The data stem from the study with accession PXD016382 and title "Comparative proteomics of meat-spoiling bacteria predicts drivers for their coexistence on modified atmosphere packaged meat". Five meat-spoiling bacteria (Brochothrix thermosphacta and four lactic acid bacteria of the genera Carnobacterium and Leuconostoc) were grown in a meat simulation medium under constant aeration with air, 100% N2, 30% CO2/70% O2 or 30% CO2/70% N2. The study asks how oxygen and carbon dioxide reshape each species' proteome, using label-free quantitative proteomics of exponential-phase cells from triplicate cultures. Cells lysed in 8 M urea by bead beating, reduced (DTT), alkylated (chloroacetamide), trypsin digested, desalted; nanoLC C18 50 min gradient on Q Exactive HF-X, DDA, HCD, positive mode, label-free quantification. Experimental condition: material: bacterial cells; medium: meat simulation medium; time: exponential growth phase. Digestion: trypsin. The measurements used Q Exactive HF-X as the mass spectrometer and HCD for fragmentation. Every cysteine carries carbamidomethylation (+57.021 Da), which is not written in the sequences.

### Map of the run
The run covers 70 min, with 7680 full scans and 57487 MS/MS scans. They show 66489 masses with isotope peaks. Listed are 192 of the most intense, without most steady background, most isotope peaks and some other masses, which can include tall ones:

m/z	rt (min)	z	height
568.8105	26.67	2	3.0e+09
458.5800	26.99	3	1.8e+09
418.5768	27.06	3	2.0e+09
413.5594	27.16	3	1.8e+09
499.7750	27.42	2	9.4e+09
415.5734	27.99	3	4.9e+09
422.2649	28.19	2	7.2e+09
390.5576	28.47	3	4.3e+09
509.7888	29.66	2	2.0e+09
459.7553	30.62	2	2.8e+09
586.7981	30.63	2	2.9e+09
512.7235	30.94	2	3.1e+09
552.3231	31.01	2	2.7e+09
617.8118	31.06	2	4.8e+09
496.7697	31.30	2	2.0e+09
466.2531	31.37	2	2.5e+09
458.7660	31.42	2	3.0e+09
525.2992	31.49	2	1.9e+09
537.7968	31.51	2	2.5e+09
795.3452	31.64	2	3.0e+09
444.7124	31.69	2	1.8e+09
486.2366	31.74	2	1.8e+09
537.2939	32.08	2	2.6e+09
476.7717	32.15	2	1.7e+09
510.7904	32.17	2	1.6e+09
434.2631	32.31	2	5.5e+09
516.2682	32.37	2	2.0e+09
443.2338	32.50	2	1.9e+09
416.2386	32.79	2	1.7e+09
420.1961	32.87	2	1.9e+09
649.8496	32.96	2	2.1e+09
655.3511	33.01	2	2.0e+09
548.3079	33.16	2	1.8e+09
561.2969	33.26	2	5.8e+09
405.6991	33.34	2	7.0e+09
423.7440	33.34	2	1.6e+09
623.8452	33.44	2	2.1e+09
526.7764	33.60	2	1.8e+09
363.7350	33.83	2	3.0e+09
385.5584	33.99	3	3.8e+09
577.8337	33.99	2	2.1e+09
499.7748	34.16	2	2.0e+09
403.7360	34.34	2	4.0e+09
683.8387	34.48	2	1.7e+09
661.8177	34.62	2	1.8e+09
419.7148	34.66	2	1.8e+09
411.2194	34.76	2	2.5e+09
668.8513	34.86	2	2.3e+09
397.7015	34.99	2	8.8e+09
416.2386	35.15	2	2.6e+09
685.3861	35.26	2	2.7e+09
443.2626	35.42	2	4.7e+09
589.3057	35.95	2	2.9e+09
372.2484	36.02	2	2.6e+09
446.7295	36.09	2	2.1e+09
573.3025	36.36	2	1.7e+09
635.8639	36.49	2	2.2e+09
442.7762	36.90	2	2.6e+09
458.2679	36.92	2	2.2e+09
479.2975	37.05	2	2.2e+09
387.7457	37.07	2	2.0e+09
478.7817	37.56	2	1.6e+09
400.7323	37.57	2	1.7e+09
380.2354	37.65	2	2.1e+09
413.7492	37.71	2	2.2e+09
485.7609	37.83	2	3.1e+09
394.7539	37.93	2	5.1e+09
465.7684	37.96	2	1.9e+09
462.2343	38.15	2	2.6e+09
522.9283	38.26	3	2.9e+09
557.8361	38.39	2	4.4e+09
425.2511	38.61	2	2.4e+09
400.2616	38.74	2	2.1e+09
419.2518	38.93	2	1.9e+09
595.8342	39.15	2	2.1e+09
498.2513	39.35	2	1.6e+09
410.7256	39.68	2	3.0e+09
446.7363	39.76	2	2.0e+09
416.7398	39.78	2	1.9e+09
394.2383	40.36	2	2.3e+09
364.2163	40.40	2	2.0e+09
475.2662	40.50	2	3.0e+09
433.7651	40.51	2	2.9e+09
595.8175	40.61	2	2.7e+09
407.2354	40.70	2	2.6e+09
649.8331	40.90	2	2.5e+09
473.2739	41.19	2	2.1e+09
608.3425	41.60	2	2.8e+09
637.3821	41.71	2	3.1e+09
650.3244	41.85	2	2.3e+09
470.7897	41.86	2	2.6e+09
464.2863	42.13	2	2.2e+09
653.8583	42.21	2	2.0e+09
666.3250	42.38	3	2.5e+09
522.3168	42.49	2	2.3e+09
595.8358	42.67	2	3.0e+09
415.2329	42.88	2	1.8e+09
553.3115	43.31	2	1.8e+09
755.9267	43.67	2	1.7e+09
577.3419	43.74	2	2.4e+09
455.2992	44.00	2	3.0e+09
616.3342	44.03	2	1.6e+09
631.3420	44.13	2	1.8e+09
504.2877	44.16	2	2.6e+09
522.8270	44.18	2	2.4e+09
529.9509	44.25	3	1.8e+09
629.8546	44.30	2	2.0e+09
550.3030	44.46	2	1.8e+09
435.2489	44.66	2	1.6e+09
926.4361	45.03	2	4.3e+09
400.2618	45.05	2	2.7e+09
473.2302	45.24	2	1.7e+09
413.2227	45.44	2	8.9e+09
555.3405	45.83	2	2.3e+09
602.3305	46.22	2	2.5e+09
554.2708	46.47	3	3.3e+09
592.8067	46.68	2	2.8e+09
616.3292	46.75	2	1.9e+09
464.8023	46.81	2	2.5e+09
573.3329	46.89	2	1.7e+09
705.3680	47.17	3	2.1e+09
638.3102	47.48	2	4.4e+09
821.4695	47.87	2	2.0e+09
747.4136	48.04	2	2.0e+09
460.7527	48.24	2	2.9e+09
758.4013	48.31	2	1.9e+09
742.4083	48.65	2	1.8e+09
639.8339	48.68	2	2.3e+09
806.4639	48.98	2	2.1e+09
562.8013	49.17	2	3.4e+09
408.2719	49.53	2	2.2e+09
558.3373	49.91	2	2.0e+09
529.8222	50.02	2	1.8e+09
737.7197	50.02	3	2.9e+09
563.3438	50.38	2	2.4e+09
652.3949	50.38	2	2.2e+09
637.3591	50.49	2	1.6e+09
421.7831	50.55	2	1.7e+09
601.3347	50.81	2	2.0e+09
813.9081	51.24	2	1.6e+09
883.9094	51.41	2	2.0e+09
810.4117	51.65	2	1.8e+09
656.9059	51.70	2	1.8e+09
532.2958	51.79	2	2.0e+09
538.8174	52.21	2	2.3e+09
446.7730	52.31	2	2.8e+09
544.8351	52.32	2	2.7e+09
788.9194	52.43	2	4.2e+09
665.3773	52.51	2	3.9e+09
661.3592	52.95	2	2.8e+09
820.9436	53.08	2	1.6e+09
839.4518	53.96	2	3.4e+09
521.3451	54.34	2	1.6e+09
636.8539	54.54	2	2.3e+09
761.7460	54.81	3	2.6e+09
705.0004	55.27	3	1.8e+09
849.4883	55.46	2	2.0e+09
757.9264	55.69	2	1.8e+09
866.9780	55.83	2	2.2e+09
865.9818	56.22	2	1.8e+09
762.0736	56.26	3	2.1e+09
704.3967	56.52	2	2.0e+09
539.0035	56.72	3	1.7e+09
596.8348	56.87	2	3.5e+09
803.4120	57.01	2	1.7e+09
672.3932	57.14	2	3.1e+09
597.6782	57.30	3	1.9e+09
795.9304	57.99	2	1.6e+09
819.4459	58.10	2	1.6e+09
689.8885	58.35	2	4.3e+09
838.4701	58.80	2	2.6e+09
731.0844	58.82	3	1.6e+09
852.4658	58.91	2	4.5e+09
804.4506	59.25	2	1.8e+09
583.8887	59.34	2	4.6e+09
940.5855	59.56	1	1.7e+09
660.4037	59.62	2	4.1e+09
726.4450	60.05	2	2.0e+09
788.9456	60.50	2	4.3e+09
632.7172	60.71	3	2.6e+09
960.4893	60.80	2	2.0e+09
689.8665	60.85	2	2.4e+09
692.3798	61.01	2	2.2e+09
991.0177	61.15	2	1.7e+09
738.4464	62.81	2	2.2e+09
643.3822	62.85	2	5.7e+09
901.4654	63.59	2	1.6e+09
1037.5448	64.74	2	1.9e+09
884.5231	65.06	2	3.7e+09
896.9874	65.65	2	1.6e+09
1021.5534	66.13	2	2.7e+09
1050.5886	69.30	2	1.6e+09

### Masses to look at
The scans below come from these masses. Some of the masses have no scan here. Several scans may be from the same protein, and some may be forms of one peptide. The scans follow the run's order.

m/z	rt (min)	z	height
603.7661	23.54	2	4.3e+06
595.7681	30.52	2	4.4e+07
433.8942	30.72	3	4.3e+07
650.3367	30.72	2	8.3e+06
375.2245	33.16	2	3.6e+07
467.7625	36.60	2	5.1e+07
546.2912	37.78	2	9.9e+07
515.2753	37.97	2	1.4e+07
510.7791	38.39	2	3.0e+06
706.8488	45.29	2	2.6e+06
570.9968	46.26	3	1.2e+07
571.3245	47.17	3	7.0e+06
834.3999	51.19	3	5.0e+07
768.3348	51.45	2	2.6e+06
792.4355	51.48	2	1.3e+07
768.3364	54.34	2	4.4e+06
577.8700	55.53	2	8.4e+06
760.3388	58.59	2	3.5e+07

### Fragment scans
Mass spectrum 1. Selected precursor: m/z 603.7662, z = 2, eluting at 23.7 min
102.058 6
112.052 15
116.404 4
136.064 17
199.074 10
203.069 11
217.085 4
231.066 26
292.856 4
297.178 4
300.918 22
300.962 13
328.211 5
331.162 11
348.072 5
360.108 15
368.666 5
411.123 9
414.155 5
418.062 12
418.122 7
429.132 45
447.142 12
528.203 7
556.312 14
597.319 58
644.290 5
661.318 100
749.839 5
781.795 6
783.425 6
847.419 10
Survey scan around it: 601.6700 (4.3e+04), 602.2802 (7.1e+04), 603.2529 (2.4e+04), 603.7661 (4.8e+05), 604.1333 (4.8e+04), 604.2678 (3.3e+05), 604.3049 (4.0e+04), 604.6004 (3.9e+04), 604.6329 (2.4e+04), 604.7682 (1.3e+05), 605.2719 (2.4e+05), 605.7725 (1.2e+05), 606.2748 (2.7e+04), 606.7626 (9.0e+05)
Peak identities:
- imm E, 102.06
- internal-ES-H2O, 199.07
- a2+, 203.07
- internal-ES, 217.09
- b2+, 231.07
- y5++, 331.16
- b3+, 360.11
- b4-H2O+, 429.13
- b4+, 447.14
- b5-H2O+, 528.20
- y5-CH4SO+, 597.32
- y5-NH3+, 644.29
- y5+, 661.32
- y7-CH4SO+, 783.43
- y7+, 847.42
Possible identities: {"DDESVPQNM[Oxidation]R": 0.90}
From: 5-amino-6-ribitylamino-2,4(1H, 3H)-pyrimidinedione 5'-phosphate phosphatase (Promiscuous) (ribZC, A0A1D2KYN2)

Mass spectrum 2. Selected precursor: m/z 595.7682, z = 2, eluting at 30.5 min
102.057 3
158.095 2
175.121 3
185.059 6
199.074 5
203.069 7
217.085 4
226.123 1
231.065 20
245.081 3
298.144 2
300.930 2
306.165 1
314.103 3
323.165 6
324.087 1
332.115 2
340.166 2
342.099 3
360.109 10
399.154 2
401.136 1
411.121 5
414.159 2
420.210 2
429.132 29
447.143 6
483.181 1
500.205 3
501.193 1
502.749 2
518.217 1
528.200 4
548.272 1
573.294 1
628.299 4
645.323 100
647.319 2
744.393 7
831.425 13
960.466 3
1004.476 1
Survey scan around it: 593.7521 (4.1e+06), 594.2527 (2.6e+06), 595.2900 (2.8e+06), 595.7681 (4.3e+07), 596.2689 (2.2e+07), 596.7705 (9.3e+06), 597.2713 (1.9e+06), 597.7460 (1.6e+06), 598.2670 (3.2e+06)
Compared with scan 1, the neutral mass is about 16.00 Da lighter. Shared peaks include that scan's b2+, b3+ and b4+. Shifted by that mass, divided by the ion's charge: scan 1's y5+ to 645.32, y5++ to 323.17, y7+ to 831.43.
Peak identities:
- imm E, 102.06
- y1-NH3+, 158.10
- y1+, 175.12
- internal-ES-H2O, 199.07
- a2+, 203.07
- internal-ES, 217.09
- internal-PQ, 226.12
- b2+, 231.07
- internal-DE, 245.08
- y2+, 306.17
- y5++, 323.17
- a3+, 332.12
- internal-PQN, 340.17
- b3-H2O+, 342.10
- b3+, 360.11
- y3+, 420.21
- b4-H2O+, 429.13
- b4+, 447.14
- b5-H2O+, 528.20
- y4+, 548.27
- y5-NH3+, 628.30
- y5+, 645.32
- y6+, 744.39
- y7+, 831.43
- y8+, 960.47
Possible identities: {"DDESVPQNMR": 0.99}
From: 5-amino-6-ribitylamino-2,4(1H, 3H)-pyrimidinedione 5'-phosphate phosphatase (Promiscuous) (ribZC, A0A1D2KYN2)

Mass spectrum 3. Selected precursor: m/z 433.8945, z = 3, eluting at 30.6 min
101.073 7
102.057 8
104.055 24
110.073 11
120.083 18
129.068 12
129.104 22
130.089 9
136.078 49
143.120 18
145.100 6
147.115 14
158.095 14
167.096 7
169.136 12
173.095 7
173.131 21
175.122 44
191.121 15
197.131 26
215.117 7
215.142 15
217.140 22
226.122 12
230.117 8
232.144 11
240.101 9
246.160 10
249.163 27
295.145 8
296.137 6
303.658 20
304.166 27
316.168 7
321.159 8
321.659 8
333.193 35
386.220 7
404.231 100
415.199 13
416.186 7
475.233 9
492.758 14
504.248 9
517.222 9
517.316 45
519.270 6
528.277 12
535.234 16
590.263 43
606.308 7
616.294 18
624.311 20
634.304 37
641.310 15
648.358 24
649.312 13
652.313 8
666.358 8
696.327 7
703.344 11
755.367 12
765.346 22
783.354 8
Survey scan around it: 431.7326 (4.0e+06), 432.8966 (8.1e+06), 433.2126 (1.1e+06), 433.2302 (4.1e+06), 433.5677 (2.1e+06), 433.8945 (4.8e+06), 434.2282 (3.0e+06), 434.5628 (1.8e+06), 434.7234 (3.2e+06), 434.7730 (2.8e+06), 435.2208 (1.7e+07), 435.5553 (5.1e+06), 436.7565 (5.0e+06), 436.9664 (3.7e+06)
Peak identities:
- imm Q, 101.07
- a1+, 102.06
- imm M, 104.06
- imm H, 110.07
- internal-AT-CO, 145.10
- y1-NH3+, 158.10
- internal-AT, 173.10
- y1+, 175.12
- y2-NH3+, 215.12
- a2+, 230.12
- y2+, 232.14
- b2-H2O+, 240.10
- internal-GHT, 296.14
- y6-NH3++, 316.17
- y3+, 333.19
- y4-H2O+, 386.22
- y4+, 404.23
- b9-H2O++, 475.23
- y5+, 517.32
- b5-H2O+, 535.23
- b6-H2O+, 634.30
- y6+, 648.36
- b6+, 652.31
- b7-H2O+, 765.35
- b7+, 783.35
Possible identities: {"EQGHTVMIATGR": 0.99}
From: 5-amino-6-ribitylamino-2,4(1H, 3H)-pyrimidinedione 5'-phosphate phosphatase (Promiscuous) (ribZC, A0A1D2KYN2)

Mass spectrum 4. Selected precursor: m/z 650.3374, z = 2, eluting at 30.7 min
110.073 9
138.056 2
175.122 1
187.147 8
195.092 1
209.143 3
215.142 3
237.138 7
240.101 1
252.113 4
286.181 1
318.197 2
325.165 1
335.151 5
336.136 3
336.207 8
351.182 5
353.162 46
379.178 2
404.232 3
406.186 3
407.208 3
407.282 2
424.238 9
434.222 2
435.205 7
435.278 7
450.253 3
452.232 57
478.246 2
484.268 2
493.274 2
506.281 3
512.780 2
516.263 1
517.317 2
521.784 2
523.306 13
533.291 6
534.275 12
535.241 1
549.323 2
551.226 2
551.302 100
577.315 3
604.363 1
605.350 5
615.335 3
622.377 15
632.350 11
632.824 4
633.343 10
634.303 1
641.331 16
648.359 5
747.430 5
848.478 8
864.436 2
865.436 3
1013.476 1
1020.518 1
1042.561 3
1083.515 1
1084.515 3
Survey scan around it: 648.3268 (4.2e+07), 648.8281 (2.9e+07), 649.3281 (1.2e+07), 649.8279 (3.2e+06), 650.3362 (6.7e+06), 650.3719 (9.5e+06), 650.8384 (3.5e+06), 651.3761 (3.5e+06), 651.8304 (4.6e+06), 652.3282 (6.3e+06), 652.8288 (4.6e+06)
The same neutral mass as scan 3, in a different charge state and at about the same time. Recurring here: scan 3's y1+, y4+, y5+ and y6+.
Peak identities:
- imm H, 110.07
- y1+, 175.12
- b2-H2O+, 240.10
- y4+, 404.23
- y9-H2O++, 484.27
- y9++, 493.27
- y10-H2O++, 512.78
- y5+, 517.32
- y10++, 521.78
- b6-H2O+, 634.30
- precursor-H2O++, 641.33
- y6+, 648.36
- y7+, 747.43
- y8+, 848.48
- y10+, 1042.56
Possible identities: {"EQGHTVMIATGR": 0.90}
From: 5-amino-6-ribitylamino-2,4(1H, 3H)-pyrimidinedione 5'-phosphate phosphatase (Promiscuous) (ribZC, A0A1D2KYN2)

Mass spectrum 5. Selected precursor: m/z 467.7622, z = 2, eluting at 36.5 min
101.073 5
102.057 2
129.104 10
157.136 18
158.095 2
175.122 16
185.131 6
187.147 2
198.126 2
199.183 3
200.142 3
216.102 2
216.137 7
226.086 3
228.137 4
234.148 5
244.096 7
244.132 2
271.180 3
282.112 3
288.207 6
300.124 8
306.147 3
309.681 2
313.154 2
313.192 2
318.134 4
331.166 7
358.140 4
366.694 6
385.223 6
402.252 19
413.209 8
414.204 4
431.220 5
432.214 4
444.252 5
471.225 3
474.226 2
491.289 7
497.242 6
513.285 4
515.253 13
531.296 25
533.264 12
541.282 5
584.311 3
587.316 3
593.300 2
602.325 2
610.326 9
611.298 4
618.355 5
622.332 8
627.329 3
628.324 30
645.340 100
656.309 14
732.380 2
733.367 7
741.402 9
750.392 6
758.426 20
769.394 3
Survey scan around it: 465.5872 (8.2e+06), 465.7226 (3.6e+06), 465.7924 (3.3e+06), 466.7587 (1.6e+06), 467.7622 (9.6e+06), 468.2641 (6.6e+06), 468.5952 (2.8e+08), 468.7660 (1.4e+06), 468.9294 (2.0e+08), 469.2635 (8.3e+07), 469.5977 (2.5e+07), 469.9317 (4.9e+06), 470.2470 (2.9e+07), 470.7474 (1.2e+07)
Peak identities:
- imm Q, 101.07
- y1-H2O+, 129.10
- a2+, 157.14
- b2+, 185.13
- y2-H2O+, 216.14
- y2+, 234.15
- b3+, 313.19
- y7-H2O++, 366.69
- y5+, 491.29
- y6+, 622.33
- y7-H2O+, 732.38
- y7-NH3+, 733.37
- y7+, 750.39
Possible identities: {"ALQMGSISK": 0.90}
From: LytR family transcriptional regulator (CNY62_07020, A0A1D2LB03)

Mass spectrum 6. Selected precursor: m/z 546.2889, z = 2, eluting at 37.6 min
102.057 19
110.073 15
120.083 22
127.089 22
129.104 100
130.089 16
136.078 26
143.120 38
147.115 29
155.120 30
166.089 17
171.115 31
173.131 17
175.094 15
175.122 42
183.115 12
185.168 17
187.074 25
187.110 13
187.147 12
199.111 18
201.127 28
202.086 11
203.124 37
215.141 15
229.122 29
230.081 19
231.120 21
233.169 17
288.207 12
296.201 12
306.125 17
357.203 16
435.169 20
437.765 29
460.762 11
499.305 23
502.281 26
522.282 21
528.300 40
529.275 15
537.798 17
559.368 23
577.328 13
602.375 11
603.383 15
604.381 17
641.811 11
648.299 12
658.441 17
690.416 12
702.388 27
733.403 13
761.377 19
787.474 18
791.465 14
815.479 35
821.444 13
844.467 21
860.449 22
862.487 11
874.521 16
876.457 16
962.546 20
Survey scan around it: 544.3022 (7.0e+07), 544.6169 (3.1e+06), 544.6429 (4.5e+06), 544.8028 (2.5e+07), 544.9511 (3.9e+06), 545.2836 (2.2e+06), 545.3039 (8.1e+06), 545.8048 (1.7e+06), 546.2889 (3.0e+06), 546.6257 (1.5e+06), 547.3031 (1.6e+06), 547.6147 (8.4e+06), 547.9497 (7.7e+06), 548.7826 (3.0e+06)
Peak identities:
- imm E, 102.06
- y1-H2O+, 129.10
- y1-NH3+, 130.09
- y1+, 147.12
- a2+, 202.09
- b2+, 230.08
- y5+, 577.33
- y6+, 690.42
- y7+, 791.47
Possible identities: {"NDATISLETK": 0.90}
From: 5-amino-6-ribitylamino-2,4(1H, 3H)-pyrimidinedione 5'-phosphate phosphatase (Promiscuous) (ribZC, A0A1D2KYN2)

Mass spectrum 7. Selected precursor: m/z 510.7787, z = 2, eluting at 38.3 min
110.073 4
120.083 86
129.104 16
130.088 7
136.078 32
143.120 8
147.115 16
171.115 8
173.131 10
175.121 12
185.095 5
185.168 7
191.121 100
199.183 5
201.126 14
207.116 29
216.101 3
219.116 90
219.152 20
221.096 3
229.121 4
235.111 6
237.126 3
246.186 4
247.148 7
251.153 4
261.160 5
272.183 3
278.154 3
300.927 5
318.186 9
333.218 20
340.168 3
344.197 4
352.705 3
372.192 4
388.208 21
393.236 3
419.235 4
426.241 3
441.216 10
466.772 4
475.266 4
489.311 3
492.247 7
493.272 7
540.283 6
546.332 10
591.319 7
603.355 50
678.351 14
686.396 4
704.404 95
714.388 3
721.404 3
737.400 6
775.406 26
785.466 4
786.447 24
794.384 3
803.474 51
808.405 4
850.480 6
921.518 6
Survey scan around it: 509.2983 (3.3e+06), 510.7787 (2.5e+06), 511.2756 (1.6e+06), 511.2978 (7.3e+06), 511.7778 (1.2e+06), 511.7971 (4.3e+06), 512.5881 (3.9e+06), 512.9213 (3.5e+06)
Peak identities:
- y1-H2O+, 129.10
- y1-NH3+, 130.09
- imm Y, 136.08
- y1+, 147.12
- a2+, 207.12
- b2+, 235.11
- y2+, 246.19
- y3+, 333.22
- y8+, 786.45
Possible identities: {"AYGGPELSVK": 0.60}
From: LytR family transcriptional regulator (CNY62_07020, A0A1D2LB03), if the peptide is right

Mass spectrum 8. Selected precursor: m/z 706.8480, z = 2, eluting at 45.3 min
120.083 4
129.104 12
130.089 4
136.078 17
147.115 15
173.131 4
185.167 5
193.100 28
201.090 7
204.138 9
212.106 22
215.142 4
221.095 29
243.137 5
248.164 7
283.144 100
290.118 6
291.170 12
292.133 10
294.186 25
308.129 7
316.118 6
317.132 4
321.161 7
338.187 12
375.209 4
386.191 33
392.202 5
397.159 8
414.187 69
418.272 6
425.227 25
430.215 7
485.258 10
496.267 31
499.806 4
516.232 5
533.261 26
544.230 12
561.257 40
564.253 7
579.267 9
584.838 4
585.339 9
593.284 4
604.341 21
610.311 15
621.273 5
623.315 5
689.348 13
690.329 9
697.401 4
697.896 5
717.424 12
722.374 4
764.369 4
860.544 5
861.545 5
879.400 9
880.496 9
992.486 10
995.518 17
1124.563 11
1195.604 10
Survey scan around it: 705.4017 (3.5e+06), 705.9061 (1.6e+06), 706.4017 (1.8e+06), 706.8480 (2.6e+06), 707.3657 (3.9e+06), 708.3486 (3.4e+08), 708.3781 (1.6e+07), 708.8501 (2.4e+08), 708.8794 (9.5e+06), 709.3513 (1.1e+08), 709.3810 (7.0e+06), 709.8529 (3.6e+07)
Peak identities:
- y1-H2O+, 129.10
- y1-NH3+, 130.09
- imm Y, 136.08
- y1+, 147.12
- a2+, 193.10
- b2+, 221.10
- b3-H2O+, 290.12
- b3+, 308.13
- y3+, 392.20
- y5+, 564.25
- y7+, 764.37
- y8+, 879.40
- y9+, 992.49
Possible identities: {"YGSIIDTVGN[Deamidated]NMK": 0.90}
From: LytR family transcriptional regulator (CNY62_07020, A0A1D2LB03)

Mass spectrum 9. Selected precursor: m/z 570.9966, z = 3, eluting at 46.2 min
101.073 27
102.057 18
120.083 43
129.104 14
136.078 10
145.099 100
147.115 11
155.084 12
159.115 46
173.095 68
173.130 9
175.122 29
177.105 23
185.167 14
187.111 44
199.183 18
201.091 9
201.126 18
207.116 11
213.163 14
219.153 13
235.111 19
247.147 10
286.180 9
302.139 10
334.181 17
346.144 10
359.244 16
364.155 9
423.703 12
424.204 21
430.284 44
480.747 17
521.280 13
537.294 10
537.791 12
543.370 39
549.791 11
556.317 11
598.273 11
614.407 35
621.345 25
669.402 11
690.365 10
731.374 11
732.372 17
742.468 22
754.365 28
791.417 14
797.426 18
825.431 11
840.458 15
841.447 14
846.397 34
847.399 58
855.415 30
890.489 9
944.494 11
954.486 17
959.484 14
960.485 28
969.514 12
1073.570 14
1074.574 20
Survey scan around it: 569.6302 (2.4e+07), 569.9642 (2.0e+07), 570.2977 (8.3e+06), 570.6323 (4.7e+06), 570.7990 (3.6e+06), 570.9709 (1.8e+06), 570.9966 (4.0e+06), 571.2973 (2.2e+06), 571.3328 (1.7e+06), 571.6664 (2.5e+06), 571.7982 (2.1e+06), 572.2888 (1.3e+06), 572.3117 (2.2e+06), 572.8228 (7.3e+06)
Peak identities:
- imm Q, 101.07
- imm E, 102.06
- y1+, 175.12
- y3+, 359.24
- y4+, 430.28
- y5+, 543.37
- b5+, 556.32
- y6+, 614.41
- b6+, 669.40
- y7+, 742.47
- b9+, 969.51
Possible identities: {"KGLQELNGEQALALAR": 0.99}
From: LytR family transcriptional regulator (CNY62_07020, A0A1D2LB03)
Likely co-fragmented peptide: SVVTGVEM[Oxidation]FR [z=2] - b2+ 187.11, b3+ 286.18, y4+ 598.27, y6+ 754.37, y7+ 855.42, y8+ 954.49

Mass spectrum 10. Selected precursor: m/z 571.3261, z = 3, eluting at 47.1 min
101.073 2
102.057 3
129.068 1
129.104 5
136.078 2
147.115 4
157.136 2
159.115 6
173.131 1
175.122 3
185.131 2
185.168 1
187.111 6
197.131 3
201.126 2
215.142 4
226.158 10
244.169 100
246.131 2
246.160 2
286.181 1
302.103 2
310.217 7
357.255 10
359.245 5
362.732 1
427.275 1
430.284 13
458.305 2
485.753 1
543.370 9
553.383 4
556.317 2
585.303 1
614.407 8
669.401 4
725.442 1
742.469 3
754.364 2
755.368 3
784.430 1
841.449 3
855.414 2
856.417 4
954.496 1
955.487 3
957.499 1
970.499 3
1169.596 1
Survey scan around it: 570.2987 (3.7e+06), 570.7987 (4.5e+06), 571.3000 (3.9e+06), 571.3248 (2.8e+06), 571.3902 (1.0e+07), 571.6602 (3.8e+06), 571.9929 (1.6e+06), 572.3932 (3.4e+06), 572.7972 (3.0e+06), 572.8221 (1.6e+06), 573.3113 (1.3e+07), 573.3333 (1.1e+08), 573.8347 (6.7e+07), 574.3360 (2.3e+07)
Peak identities: none
Possible identities: none found

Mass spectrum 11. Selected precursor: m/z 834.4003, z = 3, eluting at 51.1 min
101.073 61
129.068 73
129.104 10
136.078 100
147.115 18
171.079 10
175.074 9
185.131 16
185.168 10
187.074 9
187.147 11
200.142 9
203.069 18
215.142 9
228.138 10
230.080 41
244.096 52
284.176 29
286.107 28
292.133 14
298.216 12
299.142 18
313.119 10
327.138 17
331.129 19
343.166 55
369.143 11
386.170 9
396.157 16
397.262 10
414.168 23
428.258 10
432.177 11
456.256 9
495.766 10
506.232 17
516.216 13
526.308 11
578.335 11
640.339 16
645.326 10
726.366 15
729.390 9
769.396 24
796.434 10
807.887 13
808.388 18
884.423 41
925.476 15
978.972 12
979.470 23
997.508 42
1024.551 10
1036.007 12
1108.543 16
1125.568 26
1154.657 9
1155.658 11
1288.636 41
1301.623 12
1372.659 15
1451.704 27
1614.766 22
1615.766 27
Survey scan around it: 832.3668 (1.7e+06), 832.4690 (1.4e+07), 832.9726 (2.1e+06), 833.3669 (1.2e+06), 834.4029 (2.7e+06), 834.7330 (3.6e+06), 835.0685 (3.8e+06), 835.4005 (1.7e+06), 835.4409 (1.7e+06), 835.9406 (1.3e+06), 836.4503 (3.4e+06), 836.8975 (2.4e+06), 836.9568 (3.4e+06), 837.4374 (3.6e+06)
Peak identities:
- a2+, 101.07
- b2+, 129.07
- y1-H2O+, 129.10
- imm Y, 136.08
- y1+, 147.12
- internal-DS-CO, 175.07
- internal-AD, 187.07
- internal-TI-CO, 187.15
- internal-NI-CO, 200.14
- internal-DS, 203.07
- internal-TI, 215.14
- internal-NI, 228.14
- internal-DN, 230.08
- b3+, 244.10
- y2+, 284.18
- internal-YQ, 292.13
- internal-YY-CO, 299.14
- b4-H2O+, 313.12
- internal-YY, 327.14
- b4+, 331.13
- internal-IDN, 343.17
- y3+, 397.26
- b5-H2O+, 414.17
- b5+, 432.18
- internal-DNIY, 506.23
- y4+, 526.31
- y6+, 769.40
- y12++, 807.89
- y12++ M+1, 808.39
- y7+, 884.42
- y15++, 978.97
- y15++ M+1, 979.47
- y8+, 997.51
- y9-NH3+, 1108.54
- y9+, 1125.57
- y10+, 1288.64
- y11+, 1451.70
- y12+, 1614.77
- y12+ M+1, 1615.77
Possible identities: {"GADSTIDNIYYYQLDNEELHK": 0.99}
From: LytR family transcriptional regulator (CNY62_07020, A0A1D2LB03)

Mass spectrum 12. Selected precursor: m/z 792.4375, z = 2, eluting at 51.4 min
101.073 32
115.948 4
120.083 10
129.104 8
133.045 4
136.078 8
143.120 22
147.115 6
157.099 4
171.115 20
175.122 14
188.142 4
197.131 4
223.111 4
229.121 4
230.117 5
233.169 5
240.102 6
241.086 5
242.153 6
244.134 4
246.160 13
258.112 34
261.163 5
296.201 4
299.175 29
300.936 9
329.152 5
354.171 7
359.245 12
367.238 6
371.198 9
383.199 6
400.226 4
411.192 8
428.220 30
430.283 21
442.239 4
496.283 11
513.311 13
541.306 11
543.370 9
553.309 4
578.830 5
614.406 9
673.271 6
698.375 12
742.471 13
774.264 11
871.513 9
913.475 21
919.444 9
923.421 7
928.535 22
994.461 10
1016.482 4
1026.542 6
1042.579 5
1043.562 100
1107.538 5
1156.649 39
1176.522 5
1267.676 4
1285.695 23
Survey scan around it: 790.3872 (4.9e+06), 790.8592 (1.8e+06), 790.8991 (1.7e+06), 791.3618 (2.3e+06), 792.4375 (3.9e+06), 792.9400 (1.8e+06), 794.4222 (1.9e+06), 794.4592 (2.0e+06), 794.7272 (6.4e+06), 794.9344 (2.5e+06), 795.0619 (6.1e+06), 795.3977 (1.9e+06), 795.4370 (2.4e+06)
Compared with scan 9, the neutral mass is about 127.11 Da lighter. The peaks in common include scan 9's y1+, y3+, y4+, y5+, y6+ and y7+.
Peak identities:
- imm Q, 101.07
- a2+, 143.12
- b2+, 171.12
- y1+, 175.12
- internal-LN[Deamidated], 229.12
- internal-QE-CO, 230.12
- internal-QE-H2O, 240.10
- internal-LQ, 242.15
- y2+, 246.16
- internal-QE, 258.11
- b3+, 299.18
- internal-EQA, 329.15
- y3+, 359.25
- internal-LQE, 371.20
- a4+, 400.23
- b4-NH3+, 411.19
- b4+, 428.22
- y4+, 430.28
- internal-EQAL, 442.24
- a5+, 513.31
- b5+, 541.31
- y5+, 543.37
- y11++, 578.83
- y6+, 614.41
- y13-H2O++, 698.38
- y7+, 742.47
- y8+, 871.51
- y9+, 928.54
- y10-NH3+, 1026.54
- y10+, 1043.56
- y11+, 1156.65
- y12-H2O+, 1267.68
- y12+, 1285.70
Possible identities: {"GLQELN[Deamidated]GEQALALAR": 0.99}
From: LytR family transcriptional regulator (CNY62_07020, A0A1D2LB03)

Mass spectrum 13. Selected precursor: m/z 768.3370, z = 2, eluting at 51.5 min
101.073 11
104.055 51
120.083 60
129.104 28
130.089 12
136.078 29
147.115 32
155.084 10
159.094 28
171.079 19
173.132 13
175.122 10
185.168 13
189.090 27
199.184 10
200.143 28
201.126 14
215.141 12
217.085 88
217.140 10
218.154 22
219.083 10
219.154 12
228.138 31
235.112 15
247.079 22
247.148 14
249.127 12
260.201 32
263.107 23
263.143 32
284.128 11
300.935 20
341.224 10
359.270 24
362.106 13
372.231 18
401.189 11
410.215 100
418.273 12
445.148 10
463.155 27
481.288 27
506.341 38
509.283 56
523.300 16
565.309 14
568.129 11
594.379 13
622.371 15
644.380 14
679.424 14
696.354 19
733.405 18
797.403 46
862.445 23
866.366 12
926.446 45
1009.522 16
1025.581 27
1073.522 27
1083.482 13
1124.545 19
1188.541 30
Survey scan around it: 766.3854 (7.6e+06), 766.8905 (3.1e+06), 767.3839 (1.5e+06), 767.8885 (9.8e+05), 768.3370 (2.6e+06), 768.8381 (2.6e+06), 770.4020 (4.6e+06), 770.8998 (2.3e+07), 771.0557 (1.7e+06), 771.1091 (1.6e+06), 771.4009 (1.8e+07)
Peak identities:
- imm M, 104.06
- imm F, 120.08
- y1-H2O+, 129.10
- y1-NH3+, 130.09
- y1+, 147.12
- a2+, 189.09
- y2-H2O+, 200.14
- y2-NH3+, 201.13
- b2+, 217.09
- y2+, 218.15
- internal-DMD, 362.11
- y4+, 418.27
- b4-H2O+, 445.15
- b4+, 463.16
- y5+, 565.31
- y6+, 696.35
- y7-CH4SO+, 733.41
- y7+, 797.40
- y8-CH4SO+, 862.45
- y8+, 926.45
- y9-CH4SO+, 1009.52
- y9+, 1073.52
- y10-CH4SO+, 1124.55
- y10+, 1188.54
Possible identities: {"TDMDFETMM[Oxidation]SLAK": 0.95}
From: LytR family transcriptional regulator (CNY62_07020, A0A1D2LB03)

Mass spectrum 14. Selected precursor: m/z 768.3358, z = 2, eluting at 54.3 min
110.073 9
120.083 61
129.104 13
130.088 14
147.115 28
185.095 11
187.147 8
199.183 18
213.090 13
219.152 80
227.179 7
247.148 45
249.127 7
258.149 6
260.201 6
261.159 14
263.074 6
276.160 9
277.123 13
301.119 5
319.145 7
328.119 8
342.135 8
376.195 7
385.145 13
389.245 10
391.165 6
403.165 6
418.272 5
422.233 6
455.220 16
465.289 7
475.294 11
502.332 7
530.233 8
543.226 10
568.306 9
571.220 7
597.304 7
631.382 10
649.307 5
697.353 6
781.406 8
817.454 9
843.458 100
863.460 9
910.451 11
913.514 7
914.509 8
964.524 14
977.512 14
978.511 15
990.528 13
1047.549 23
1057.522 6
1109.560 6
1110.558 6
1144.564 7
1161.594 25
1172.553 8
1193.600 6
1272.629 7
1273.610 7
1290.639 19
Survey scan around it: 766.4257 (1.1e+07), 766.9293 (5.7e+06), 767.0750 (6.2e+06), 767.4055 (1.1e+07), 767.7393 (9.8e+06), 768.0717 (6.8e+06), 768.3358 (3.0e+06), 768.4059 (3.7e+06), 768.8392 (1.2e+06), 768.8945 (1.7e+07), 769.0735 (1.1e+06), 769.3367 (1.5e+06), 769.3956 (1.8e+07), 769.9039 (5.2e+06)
Peak identities:
- imm F, 120.08
- y1-H2O+, 129.10
- y1-NH3+, 130.09
- y1+, 147.12
- y4+, 418.27
- y7+, 781.41
- y8+, 910.45
- y9+, 1057.52
- y10+, 1172.55
Possible identities: {"TDM[Oxidation]DFETMMSLAK": 0.98}
From: LytR family transcriptional regulator (CNY62_07020, A0A1D2LB03)
Likely co-fragmented peptide: DPDGWFDQVTINK [z=2] - b2+ 213.09, y2+ 261.16, b3+ 328.12, y4+ 475.29, b5+ 571.22, y7+ 817.45, y8+ 964.52

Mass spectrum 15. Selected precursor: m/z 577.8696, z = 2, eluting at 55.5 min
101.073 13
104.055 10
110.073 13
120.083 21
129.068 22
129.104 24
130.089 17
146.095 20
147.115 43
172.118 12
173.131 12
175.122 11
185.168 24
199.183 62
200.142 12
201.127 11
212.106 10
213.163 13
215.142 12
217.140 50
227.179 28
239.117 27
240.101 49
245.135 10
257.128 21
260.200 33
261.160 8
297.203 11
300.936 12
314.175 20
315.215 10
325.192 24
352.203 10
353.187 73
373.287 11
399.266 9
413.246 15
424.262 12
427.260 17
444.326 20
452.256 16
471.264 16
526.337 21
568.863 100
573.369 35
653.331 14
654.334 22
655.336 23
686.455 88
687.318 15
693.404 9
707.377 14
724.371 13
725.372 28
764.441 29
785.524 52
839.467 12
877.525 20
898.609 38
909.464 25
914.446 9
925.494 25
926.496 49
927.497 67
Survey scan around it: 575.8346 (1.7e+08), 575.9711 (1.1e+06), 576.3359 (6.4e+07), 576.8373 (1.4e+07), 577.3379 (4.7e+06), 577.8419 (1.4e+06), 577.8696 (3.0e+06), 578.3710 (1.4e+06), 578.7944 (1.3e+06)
Peak identities:
- a1+, 101.07
- y1-H2O+, 129.10
- y1-NH3+, 130.09
- y1+, 147.12
- internal-LV-CO, 185.17
- internal-II-CO, 199.18
- internal-LV, 213.16
- internal-II, 227.18
- b2-H2O+, 239.12
- b2-NH3+, 240.10
- b2+, 257.13
- y2+, 260.20
- internal-IEA, 314.18
- b3-H2O+, 352.20
- b3-NH3+, 353.19
- y3+, 373.29
- internal-VIEA, 413.25
- internal-IEAI, 427.26
- y4+, 444.33
- b4-NH3+, 452.26
- precursor-H2O++, 568.86
- y5+, 573.37
- y6+, 686.46
- b6-H2O+, 693.40
- b7-H2O+, 764.44
- y7+, 785.52
- b8-H2O+, 877.53
- y8+, 898.61
Possible identities: {"QQLVIEAIIK": 0.99}
From: LytR family transcriptional regulator (CNY62_07020, A0A1D2LB03)

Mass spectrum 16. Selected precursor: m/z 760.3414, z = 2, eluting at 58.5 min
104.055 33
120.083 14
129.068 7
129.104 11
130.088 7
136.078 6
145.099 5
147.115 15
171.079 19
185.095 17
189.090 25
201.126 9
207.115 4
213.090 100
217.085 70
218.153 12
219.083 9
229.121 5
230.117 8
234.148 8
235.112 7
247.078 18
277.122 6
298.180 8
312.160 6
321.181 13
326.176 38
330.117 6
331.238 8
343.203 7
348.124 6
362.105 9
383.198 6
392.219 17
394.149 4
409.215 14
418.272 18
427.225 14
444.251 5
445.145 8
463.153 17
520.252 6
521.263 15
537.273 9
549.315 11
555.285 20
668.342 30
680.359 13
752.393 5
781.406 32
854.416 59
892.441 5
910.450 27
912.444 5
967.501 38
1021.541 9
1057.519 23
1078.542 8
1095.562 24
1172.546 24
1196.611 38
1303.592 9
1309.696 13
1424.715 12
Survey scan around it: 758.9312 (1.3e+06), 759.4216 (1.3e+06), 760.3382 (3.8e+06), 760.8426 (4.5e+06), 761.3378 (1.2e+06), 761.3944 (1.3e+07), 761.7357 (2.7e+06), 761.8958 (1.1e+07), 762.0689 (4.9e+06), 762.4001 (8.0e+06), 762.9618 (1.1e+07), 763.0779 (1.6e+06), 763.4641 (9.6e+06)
Compared with scan 14, the neutral mass is about 15.99 Da lighter. Shared peaks include that scan's y1+, y4+, y7+, y8+, y9+ and y10+.
Peak identities:
- imm M, 104.06
- imm F, 120.08
- y1-H2O+, 129.10
- y1-NH3+, 130.09
- y1+, 147.12
- a2+, 189.09
- y2-NH3+, 201.13
- b2+, 217.09
- y2+, 218.15
- b3-H2O+, 330.12
- y3+, 331.24
- b3+, 348.12
- internal-DMD, 362.11
- internal-MDF, 394.15
- y4+, 418.27
- b4-H2O+, 445.15
- b4+, 463.15
- y5+, 549.32
- y6+, 680.36
- y7+, 781.41
- y8-H2O+, 892.44
- y8+, 910.45
- y9+, 1057.52
- y10+, 1172.55
- y11+, 1303.59
Possible identities: {"TDMDFETMMSLAK": 0.99}
From: LytR family transcriptional regulator (CNY62_07020, A0A1D2LB03)

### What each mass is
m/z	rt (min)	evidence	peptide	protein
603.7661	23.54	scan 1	DDESVPQNM[Oxidation]R	ribZC
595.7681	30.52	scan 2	DDESVPQNMR	ribZC
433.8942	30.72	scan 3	EQGHTVMIATGR	ribZC
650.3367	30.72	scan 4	EQGHTVMIATGR	ribZC
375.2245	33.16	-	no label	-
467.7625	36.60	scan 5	ALQMGSISK	LytR family transcriptional regulator (A0A1D2LB03)
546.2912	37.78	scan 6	NDATISLETK	ribZC
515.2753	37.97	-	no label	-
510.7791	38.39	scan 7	AYGGPELSVK (uncertain)	LytR family transcriptional regulator (A0A1D2LB03), if the peptide is right
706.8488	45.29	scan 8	YGSIIDTVGN[Deamidated]NMK	LytR family transcriptional regulator (A0A1D2LB03)
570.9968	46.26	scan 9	KGLQELNGEQALALAR	LytR family transcriptional regulator (A0A1D2LB03)
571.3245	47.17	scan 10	no label	-
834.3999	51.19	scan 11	GADSTIDNIYYYQLDNEELHK	LytR family transcriptional regulator (A0A1D2LB03)
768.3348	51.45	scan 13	TDMDFETMM[Oxidation]SLAK	LytR family transcriptional regulator (A0A1D2LB03)
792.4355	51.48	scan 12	GLQELN[Deamidated]GEQALALAR	LytR family transcriptional regulator (A0A1D2LB03)
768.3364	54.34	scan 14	TDM[Oxidation]DFETMMSLAK	LytR family transcriptional regulator (A0A1D2LB03)
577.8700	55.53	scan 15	QQLVIEAIIK	LytR family transcriptional regulator (A0A1D2LB03)
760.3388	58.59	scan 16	TDMDFETMMSLAK	LytR family transcriptional regulator (A0A1D2LB03)

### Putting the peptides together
- Scans 1, 2, 3, 4 and 6: 3 peptides of 5-amino-6-ribitylamino-2,4(1H, 3H)-pyrimidinedione 5'-phosphate phosphatase (Promiscuous) (ribZC, A0A1D2KYN2). These scans cover residues 17-26, 34-45 and 119-128 of its 276 residues.
- Scans 5, 8, 9, 11, 12, 13, 14, 15 and 16: 7 peptides of LytR family transcriptional regulator (CNY62_07020, A0A1D2LB03). These scans cover residues 206-221, 235-244, 246-280 and 298-318 of its 359 residues. Scan 7 may belong here too.